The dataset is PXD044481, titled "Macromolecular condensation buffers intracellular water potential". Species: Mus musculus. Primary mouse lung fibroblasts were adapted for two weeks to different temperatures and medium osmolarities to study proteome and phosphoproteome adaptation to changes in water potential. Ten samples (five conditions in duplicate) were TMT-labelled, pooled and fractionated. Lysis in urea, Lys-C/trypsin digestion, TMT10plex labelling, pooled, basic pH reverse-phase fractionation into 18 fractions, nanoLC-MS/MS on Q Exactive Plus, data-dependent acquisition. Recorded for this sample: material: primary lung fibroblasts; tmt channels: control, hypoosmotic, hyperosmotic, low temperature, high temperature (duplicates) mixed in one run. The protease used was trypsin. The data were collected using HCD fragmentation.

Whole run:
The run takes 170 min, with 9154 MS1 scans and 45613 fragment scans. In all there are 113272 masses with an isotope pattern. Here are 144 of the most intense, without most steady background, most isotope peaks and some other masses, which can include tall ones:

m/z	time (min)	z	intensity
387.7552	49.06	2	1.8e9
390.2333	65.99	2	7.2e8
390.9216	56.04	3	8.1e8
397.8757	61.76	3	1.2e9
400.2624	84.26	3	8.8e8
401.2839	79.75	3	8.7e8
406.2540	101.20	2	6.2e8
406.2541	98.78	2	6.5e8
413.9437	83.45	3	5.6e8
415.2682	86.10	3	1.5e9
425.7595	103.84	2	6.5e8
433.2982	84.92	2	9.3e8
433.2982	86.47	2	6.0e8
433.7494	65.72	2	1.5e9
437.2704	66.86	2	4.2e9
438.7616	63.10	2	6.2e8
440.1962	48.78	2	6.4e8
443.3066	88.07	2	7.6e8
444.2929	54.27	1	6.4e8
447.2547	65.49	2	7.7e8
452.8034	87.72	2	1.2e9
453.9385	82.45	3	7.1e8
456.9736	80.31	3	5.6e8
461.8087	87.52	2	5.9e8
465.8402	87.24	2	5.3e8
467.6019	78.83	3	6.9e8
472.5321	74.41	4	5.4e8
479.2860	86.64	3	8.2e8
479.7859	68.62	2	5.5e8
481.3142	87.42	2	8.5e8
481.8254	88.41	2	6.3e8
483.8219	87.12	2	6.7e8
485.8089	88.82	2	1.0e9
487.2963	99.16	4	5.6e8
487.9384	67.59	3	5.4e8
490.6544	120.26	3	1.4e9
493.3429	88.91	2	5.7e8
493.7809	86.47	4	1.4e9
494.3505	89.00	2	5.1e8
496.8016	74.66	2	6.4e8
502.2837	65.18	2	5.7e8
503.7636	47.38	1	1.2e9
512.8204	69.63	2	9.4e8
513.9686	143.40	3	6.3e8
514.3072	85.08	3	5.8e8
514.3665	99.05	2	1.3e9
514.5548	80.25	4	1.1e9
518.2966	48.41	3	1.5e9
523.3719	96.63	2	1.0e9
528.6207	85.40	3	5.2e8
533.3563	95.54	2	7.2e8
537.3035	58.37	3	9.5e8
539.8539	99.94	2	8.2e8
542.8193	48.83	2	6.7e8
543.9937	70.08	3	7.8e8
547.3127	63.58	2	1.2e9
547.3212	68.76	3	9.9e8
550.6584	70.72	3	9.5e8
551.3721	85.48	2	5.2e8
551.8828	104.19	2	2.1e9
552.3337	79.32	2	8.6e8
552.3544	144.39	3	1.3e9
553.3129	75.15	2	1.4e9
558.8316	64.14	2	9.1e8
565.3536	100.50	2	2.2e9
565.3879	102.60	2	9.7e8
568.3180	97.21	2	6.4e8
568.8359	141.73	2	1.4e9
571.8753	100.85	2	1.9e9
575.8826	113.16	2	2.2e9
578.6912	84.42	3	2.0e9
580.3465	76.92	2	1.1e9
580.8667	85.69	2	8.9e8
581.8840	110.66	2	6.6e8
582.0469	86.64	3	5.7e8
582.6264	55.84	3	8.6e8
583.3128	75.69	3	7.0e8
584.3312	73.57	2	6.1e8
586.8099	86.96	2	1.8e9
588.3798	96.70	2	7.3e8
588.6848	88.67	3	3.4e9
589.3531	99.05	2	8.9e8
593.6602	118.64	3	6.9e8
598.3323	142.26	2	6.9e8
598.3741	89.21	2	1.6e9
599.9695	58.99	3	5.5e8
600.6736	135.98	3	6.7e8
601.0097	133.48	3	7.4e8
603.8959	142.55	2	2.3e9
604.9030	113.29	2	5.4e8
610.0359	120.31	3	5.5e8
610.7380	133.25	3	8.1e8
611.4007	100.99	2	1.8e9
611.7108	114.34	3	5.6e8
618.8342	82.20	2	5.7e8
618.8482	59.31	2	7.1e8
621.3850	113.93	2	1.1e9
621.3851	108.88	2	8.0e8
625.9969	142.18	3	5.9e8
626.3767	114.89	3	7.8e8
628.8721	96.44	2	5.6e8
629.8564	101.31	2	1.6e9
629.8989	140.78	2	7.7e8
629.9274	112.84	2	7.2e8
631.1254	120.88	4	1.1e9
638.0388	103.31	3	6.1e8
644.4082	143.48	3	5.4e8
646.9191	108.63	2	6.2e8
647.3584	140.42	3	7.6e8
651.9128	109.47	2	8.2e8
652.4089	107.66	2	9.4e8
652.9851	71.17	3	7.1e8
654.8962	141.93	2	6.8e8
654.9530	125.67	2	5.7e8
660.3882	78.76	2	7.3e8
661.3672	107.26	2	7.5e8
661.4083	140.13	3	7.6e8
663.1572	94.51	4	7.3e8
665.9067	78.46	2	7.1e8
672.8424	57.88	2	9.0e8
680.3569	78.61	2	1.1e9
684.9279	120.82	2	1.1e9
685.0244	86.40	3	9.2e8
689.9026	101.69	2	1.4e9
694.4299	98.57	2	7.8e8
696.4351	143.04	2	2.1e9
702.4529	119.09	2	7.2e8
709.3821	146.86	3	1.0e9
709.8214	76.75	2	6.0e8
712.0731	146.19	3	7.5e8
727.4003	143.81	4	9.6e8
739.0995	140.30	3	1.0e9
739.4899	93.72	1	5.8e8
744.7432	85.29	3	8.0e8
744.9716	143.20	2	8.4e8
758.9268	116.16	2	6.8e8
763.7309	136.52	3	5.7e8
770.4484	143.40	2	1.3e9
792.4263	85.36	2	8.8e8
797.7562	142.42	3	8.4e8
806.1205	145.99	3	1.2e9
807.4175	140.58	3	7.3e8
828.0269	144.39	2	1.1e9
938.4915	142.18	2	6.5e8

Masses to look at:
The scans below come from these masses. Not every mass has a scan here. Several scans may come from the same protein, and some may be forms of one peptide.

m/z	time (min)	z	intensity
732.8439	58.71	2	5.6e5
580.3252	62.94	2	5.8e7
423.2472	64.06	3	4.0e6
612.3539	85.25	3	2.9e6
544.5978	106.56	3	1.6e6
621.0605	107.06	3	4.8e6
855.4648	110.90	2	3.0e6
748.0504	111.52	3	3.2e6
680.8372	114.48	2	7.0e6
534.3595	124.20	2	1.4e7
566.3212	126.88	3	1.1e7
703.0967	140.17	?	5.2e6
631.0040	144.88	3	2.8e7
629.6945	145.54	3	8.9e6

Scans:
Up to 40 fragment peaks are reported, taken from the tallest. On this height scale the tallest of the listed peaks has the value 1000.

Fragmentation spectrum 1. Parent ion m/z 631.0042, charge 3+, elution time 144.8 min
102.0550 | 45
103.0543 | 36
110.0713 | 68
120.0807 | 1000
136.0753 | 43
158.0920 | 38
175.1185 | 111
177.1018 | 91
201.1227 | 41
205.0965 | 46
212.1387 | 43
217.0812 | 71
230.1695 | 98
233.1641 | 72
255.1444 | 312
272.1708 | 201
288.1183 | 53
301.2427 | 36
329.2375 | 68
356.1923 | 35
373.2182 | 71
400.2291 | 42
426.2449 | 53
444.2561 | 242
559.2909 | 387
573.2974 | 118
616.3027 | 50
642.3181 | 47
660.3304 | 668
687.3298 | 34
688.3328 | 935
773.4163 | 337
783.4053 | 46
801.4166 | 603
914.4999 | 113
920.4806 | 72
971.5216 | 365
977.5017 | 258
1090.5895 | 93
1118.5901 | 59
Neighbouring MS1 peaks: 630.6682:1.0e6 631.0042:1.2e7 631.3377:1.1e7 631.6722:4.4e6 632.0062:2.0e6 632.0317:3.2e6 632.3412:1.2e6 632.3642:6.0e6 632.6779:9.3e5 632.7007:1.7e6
Fragment annotation: y(1) 175.1185 | y(2) 272.1708 | y(3) 373.2182 | y(4) 444.2561 | y(5) 573.2974 | y(6) 660.3304 | y(7) 773.4163 | y(8) 920.4806 | y(9) 977.5017 | y(10) 1090.5895 | b(1) 329.2375 | b(3) 559.2909 | b(4) 688.3328 | b(5) 801.4166 | b(6) 914.4999 | b(7) 971.5216 | b(8) 1118.5901 | y(1)-NH3 158.0920 | y(2)-NH3 255.1444 | y(3)-NH3 356.1923 | y(4)-H2O 426.2449 | y(6)-H2O 642.3181 | b(5)-H2O 783.4053 | a(1) 301.2427 | int. GF-CO 177.1018 | int. IS 201.1227 | int. GF 205.0965 | int. SE 217.0812 | int. SEA 288.1183 | E immonium 102.0550 | F immonium 120.0807 | cleaved tag 230.1695
Top hit: [TMT6plex]-VDDEILGFISEATPR 0.99

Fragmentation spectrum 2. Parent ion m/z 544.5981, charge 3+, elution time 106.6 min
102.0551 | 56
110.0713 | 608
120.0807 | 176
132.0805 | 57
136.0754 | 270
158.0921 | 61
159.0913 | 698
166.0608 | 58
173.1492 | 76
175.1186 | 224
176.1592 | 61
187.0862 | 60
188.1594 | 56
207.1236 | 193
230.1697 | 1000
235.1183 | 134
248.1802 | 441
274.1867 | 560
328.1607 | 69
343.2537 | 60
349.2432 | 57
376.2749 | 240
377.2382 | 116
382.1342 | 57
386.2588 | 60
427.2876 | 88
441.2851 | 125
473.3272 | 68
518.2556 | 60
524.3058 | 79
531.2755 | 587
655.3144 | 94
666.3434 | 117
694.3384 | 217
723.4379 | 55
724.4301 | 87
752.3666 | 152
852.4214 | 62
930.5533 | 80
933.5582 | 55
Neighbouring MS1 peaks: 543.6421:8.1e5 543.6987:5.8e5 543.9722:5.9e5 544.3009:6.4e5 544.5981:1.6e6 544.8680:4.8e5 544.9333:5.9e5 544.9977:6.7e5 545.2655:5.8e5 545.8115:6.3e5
Fragment annotation: y(1) 175.1186 | y(2) 274.1867 | y(4) 518.2556 | y(5) 655.3144 | y(5) 2+ 328.1607 | y(6) 752.3666 | b(2) 531.2755 | b(3) 694.3384 | y(1)-NH3 158.0921 | a(3) 666.3434 | int. PH-CO 207.1236 | int. PH 235.1183 | int. HED 382.1342 | E immonium 102.0551 | H immonium 110.0713 | Y immonium 136.0754 | W immonium 159.0913 | cleaved tag 230.1697
Top hit: [TMT6plex]-WDYWPHEDVR 0.99

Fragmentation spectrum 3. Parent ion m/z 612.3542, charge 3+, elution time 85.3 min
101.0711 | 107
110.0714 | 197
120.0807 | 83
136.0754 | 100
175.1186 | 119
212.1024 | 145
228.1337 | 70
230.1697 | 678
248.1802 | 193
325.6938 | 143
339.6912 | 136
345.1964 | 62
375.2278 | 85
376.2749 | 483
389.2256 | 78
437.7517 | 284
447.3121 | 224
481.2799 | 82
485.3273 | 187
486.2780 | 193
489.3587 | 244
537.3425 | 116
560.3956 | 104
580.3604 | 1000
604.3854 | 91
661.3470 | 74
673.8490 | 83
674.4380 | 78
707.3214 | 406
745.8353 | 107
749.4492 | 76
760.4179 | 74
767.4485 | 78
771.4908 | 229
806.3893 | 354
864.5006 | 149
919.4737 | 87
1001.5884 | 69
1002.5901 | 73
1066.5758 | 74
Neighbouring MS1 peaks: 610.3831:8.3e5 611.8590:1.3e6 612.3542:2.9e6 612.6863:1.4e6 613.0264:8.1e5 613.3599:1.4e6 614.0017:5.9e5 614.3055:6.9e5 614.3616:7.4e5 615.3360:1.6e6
Fragment annotation: y(1) 376.2749 | y(2) 489.3587 | y(3) 604.3854 | y(4) 767.4485 | y(5) 864.5006 | y(6) 2+ 481.2799 | b(3) 2+ 339.6912 | b(4) 2+ 389.2256 | b(5) 2+ 437.7517 | b(6) 2+ 486.2780 | b(9) 2+ 673.8490 | b(3)-NH3 661.3470 | b(4)-NH3 760.4179 | Y immonium 136.0754 | cleaved tag 230.1697
Top hit: [TMT6plex]-YREVPPPYDIK[TMT6plex] 0.99

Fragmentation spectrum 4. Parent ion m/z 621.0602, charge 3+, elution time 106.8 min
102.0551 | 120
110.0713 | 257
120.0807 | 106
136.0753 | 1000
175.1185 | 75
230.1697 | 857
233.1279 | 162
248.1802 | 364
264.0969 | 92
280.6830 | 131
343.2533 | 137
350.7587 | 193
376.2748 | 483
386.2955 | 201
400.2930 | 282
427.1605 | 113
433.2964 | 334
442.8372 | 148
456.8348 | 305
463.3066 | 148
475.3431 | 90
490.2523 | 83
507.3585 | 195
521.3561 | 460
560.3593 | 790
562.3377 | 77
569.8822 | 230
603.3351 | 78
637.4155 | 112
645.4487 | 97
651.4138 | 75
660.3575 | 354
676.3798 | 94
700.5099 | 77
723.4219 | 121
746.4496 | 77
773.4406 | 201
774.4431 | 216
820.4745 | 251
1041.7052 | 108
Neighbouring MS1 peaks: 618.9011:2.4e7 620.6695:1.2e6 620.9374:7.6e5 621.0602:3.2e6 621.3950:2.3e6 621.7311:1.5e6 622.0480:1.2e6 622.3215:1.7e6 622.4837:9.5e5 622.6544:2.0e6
Fragment annotation: y(1) 376.2748 | y(2) 463.3066 | y(3) 560.3593 | y(3) 2+ 280.6830 | y(4) 723.4219 | y(5) 820.4745 | b(1) 343.2533 | b(2) 700.5099 | b(2) 2+ 350.7587 | b(3) 2+ 400.2930 | b(4) 2+ 456.8348 | b(5) 1041.7052 | b(5) 2+ 521.3561 | b(6) 2+ 569.8822 | b(7) 2+ 651.4138 | E immonium 102.0551 | Y immonium 136.0753 | cleaved tag 230.1697
Top hit: [TMT6plex]-LK[TMT6plex]VLEPYPSK[TMT6plex] 0.99

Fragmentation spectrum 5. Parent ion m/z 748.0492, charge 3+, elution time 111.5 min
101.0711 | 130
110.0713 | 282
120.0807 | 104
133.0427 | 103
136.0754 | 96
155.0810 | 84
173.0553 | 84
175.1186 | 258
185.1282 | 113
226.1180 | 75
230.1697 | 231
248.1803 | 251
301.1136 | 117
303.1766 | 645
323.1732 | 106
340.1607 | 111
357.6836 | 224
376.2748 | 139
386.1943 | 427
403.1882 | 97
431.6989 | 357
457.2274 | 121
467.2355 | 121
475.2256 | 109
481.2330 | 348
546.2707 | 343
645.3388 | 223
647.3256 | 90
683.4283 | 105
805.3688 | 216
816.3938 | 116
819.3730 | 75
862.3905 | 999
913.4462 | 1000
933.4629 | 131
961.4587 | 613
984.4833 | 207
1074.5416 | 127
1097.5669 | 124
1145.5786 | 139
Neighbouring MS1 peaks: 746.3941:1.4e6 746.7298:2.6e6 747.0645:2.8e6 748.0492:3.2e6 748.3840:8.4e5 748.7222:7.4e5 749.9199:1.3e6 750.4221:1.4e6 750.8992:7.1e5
Fragment annotation: y(1) 175.1186 | y(3) 303.1766 | y(5) 475.2256 | y(9) 816.3938 | y(10) 913.4462 | y(10) 2+ 457.2274 | y(11) 984.4833 | y(12) 1097.5669 | b(4) 546.2707 | b(5) 645.3388 | b(6) 805.3688 | b(7) 862.3905 | b(8) 961.4587 | b(9) 1074.5416 | b(10) 1145.5786 | a(8) 933.4629 | int. PG 155.0810 | int. GD 173.0553 | int. LA 185.1282 | int. APG 226.1180 | int. GDGA 301.1136 | int. PGAN 340.1607 | C(cam) immonium 133.0427 | cleaved tag 230.1697
Top hit: [TMT6plex]-GSGDVC[Carbamidomethyl]GVLALAPGANVGDGAR 0.99

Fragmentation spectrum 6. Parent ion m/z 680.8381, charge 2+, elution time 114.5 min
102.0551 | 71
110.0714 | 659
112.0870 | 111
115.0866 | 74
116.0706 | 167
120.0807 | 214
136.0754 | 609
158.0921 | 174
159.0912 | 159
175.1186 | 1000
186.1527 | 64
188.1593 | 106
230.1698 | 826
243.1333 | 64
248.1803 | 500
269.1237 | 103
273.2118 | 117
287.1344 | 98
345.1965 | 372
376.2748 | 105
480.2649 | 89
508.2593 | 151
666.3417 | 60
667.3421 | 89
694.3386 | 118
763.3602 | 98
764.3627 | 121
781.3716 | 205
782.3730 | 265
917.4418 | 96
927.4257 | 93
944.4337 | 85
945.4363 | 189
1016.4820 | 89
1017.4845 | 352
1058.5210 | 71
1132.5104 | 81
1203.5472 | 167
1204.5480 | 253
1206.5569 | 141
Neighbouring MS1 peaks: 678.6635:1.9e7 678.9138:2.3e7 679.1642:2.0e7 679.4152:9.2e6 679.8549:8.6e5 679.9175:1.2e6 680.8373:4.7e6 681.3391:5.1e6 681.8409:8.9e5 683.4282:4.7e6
Fragment annotation: y(1) 175.1186 | y(5) 667.3421 | y(7) 1016.4820 | b(1) 345.1965 | b(2) 508.2593 | b(3) 694.3386 | b(4) 781.3716 | b(5) 944.4337 | y(1)-NH3 158.0921 | y(2)-NH3 287.1344 | b(4)-H2O 763.3602 | a(2) 480.2649 | a(3) 666.3417 | int. LE 243.1333 | E immonium 102.0551 | R-NH3 immonium 112.0870 | Y immonium 136.0754 | W immonium 159.0912 | cleaved tag 230.1698
Top hit: [TMT6plex]-DYWSYLER 0.99

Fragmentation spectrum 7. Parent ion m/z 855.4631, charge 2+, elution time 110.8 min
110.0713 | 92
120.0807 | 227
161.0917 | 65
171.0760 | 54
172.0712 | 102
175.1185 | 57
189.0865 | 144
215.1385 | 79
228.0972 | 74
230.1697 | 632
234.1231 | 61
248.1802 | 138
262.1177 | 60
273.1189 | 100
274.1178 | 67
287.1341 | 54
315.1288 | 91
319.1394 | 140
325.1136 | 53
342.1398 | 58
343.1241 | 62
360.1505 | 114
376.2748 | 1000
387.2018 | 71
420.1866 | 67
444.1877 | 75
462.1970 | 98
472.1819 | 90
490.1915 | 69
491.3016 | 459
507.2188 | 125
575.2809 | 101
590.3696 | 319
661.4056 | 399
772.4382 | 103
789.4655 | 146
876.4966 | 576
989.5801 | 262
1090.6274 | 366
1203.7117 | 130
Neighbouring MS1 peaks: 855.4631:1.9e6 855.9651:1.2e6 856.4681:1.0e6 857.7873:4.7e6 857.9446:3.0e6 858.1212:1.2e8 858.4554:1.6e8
Fragment annotation: y(1) 376.2748 | y(2) 491.3016 | y(3) 590.3696 | y(4) 661.4056 | y(5) 789.4655 | y(6) 876.4966 | y(7) 989.5801 | y(8) 1090.6274 | y(9) 1203.7117 | b(2) 189.0865 | b(4) 360.1505 | b(5) 507.2188 | y(5)-NH3 772.4382 | b(2)-H2O 171.0760 | b(3)-H2O 228.0972 | b(4)-H2O 342.1398 | b(4)-NH3 343.1241 | b(5)-NH3 490.1915 | a(2) 161.0917 | int. GN 172.0712 | int. LT 215.1385 | int. NF-CO 234.1231 | int. NF 262.1177 | int. TGN 273.1189 | int. SQA 287.1341 | int. GNF 319.1394 | int. TGNF 420.1866 | F immonium 120.0807 | cleaved tag 230.1697
Top hit: STGNFLTLSQAVDK[TMT6plex] 0.99

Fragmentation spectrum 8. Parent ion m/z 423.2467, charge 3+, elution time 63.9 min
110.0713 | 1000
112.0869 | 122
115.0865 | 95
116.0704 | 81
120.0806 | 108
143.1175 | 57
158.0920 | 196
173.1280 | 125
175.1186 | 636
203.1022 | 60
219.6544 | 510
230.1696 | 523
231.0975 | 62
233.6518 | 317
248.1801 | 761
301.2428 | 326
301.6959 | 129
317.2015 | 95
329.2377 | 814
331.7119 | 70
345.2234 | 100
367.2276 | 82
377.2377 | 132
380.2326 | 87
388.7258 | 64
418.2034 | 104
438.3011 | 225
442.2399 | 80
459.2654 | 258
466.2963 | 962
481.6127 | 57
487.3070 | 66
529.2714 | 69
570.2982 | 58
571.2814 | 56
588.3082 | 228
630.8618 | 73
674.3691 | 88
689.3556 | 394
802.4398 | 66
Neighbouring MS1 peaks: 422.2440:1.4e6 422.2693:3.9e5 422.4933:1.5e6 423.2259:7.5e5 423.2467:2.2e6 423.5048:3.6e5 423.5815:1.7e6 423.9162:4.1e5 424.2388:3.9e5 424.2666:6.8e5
Fragment annotation: y(1) 175.1186 | y(3) 345.2234 | y(4) 459.2654 | y(5) 588.3082 | y(6) 689.3556 | y(7) 802.4398 | b(1) 329.2377 | b(2) 466.2963 | b(2) 2+ 233.6518 | y(1)-NH3 158.0920 | y(4)-NH3 442.2399 | y(5)-H2O 570.2982 | y(5)-NH3 571.2814 | b(4)-H2O 2+ 331.7119 | a(1) 301.2428 | a(2) 438.3011 | int. TE-CO 203.1022 | int. TE 231.0975 | H immonium 110.0713 | R-NH3 immonium 112.0869 | cleaved tag 230.1696
Top hit: [TMT6plex]-VHLTENGLR 0.99

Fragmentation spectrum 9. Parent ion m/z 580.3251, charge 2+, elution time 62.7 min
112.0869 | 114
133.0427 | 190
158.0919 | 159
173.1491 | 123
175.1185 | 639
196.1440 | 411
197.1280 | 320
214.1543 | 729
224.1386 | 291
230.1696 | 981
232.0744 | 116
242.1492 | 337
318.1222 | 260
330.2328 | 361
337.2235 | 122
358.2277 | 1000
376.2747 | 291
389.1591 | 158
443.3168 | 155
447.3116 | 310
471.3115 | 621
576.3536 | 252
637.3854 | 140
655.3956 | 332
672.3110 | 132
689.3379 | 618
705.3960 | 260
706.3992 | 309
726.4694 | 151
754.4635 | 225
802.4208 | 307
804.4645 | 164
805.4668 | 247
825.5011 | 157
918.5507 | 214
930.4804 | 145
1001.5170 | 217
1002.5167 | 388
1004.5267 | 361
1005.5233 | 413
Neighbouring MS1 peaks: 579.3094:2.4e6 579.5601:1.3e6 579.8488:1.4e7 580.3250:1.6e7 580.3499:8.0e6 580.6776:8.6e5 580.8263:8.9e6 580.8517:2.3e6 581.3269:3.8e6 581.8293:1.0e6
Fragment annotation: y(1) 175.1185 | y(6) 689.3379 | y(7) 802.4208 | b(1) 358.2277 | b(2) 471.3115 | b(4) 655.3956 | b(5) 754.4635 | b(6) 825.5011 | y(1)-NH3 158.0919 | y(2)-NH3 318.1222 | y(3)-NH3 389.1591 | y(6)-NH3 672.3110 | b(4)-H2O 637.3854 | a(1) 330.2328 | a(2) 443.3168 | a(5) 726.4694 | int. AC[Carbamidomethyl] 232.0744 | R-NH3 immonium 112.0869 | C(cam) immonium 133.0427 | cleaved tag 230.1696
Top hit: [TMT6plex]-QLPSVAC[Carbamidomethyl]R 0.99

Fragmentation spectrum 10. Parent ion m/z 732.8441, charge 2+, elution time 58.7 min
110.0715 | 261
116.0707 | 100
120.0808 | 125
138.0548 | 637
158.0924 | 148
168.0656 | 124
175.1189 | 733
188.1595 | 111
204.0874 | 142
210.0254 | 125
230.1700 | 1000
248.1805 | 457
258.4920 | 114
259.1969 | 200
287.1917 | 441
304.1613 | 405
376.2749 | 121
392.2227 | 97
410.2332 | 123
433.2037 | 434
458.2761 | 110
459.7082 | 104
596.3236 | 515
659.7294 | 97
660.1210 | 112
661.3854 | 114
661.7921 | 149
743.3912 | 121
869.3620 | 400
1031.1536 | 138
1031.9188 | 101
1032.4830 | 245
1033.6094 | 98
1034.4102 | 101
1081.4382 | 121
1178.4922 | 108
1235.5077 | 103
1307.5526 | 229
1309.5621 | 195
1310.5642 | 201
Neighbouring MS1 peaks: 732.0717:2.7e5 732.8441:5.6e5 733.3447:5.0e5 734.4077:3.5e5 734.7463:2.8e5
Fragment annotation: y(1) 175.1189 | y(2) 304.1613 | y(3) 433.2037 | y(7) 869.3620 | y(9) 1081.4382 | y(10) 1178.4922 | b(1) 287.1917 | b(4) 596.3236 | b(5) 743.3912 | b(8) 1032.4830 | y(1)-NH3 158.0924 | a(1) 259.1969 | F immonium 120.0808 | cleaved tag 230.1700
Top hit: [TMT6plex]-GPPDFSSDEER 0.99

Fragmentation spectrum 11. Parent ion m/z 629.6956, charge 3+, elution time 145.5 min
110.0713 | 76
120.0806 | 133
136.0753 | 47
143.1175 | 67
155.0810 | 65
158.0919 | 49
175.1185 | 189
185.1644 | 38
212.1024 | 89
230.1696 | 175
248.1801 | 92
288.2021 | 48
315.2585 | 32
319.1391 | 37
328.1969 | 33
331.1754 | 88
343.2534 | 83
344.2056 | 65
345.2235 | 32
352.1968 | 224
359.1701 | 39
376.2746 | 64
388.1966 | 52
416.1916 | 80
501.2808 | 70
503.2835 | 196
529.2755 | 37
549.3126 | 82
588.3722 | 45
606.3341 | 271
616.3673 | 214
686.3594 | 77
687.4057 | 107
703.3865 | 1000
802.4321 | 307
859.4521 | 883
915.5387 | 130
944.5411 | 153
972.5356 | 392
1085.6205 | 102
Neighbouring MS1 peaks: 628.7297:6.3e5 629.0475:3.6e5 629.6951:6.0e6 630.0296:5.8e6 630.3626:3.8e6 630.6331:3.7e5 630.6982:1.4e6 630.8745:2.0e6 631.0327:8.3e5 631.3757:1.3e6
Fragment annotation: y(1) 175.1185 | y(2) 288.2021 | y(3) 345.2235 | y(5) 549.3126 | y(6) 606.3341 | y(7) 703.3865 | y(7) 2+ 352.1968 | y(9) 915.5387 | b(1) 343.2534 | b(2) 503.2835 | b(3) 616.3673 | b(4) 687.4057 | b(5) 802.4321 | b(6) 859.4521 | b(7) 972.5356 | b(8) 1085.6205 | y(1)-NH3 158.0919 | y(3)-NH3 328.1969 | y(7)-NH3 686.3594 | a(1) 315.2585 | a(3) 588.3722 | a(7) 944.5411 | int. PG 155.0810 | int. PGG 212.1024 | int. GGFG 319.1391 | int. PGGF 359.1701 | int. PGGFG 416.1916 | int. PGGFGI 529.2755 | F immonium 120.0806 | cleaved tag 230.1696
Top hit: [TMT6plex]-LC[Carbamidomethyl]LADGILVPGGFGIR 0.99

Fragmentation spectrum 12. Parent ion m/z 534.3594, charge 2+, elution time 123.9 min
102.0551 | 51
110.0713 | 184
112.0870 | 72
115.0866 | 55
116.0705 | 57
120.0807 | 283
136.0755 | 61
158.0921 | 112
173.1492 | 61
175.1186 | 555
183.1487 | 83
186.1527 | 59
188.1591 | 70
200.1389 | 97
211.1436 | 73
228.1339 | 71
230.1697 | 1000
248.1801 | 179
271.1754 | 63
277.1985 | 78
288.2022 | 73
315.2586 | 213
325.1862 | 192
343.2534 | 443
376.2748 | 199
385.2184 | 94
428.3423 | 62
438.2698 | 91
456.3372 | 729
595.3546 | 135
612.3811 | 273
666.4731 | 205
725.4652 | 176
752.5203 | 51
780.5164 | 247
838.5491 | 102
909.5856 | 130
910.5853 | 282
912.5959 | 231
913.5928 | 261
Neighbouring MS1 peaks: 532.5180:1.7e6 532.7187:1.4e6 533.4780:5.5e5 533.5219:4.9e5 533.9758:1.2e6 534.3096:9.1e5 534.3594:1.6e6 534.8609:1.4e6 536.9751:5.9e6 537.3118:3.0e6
Fragment annotation: y(1) 175.1186 | y(2) 288.2022 | y(5) 612.3811 | y(6) 725.4652 | b(1) 343.2534 | b(2) 456.3372 | b(4) 666.4731 | b(5) 780.5164 | y(1)-NH3 158.0921 | y(2)-NH3 271.1754 | y(3)-NH3 385.2184 | y(5)-NH3 595.3546 | a(1) 315.2586 | a(2) 428.3423 | a(5) 752.5203 | int. LP-CO 183.1487 | int. LN-CO 200.1389 | int. LP 211.1436 | int. LN 228.1339 | int. PLN 325.1862 | int. LPLN 438.2698 | R-NH3 immonium 112.0870 | cleaved tag 230.1697
Top hit: [TMT6plex]-LLPLNIR 0.98

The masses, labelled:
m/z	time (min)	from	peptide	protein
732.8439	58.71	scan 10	[TMT6plex]-GPPDFSSDEER	Tmpo
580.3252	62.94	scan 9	[TMT6plex]-QLPSVAC[Carbamidomethyl]R	Tmpo
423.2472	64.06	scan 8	[TMT6plex]-VHLTENGLR	Lars1
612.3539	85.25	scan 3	[TMT6plex]-YREVPPPYDIK[TMT6plex]	Rbbp6
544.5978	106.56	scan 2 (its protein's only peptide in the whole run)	[TMT6plex]-WDYWPHEDVR	Usp34 (rests on one peptide)
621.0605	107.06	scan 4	[TMT6plex]-LK[TMT6plex]VLEPYPSK[TMT6plex]	Lars1
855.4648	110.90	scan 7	STGNFLTLSQAVDK[TMT6plex]	Lars1
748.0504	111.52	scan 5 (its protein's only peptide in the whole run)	[TMT6plex]-GSGDVC[Carbamidomethyl]GVLALAPGANVGDGAR	Nat14 (rests on one peptide)
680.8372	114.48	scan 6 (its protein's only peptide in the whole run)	[TMT6plex]-DYWSYLER	Wdr91 (rests on one peptide)
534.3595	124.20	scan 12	[TMT6plex]-LLPLNIR	Rbbp6
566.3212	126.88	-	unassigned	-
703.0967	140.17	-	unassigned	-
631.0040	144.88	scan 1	[TMT6plex]-VDDEILGFISEATPR	Tmpo
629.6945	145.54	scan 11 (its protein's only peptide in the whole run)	[TMT6plex]-LC[Carbamidomethyl]LADGILVPGGFGIR	Ctps2 (rests on one peptide)

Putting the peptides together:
- Scans 1, 9 and 10: 3 peptides of Lamina-associated polypeptide 2, isoforms alpha/zeta (Tmpo, Q61033). These scans cover residues 61-71, 511-518 and 535-549 of its 693 residues.
- Scans 3 and 12: 2 peptides of E3 ubiquitin-protein ligase RBBP6 (Rbbp6, P97868). These scans cover residues 800-810 and 866-872 of its 1790 residues.
- Scans 4, 7 and 8: 3 peptides of Leucine--tRNA ligase, cytoplasmic (Lars1, Q8BMJ2). These scans cover residues 271-280, 722-735 and 1158-1166 of its 1178 residues.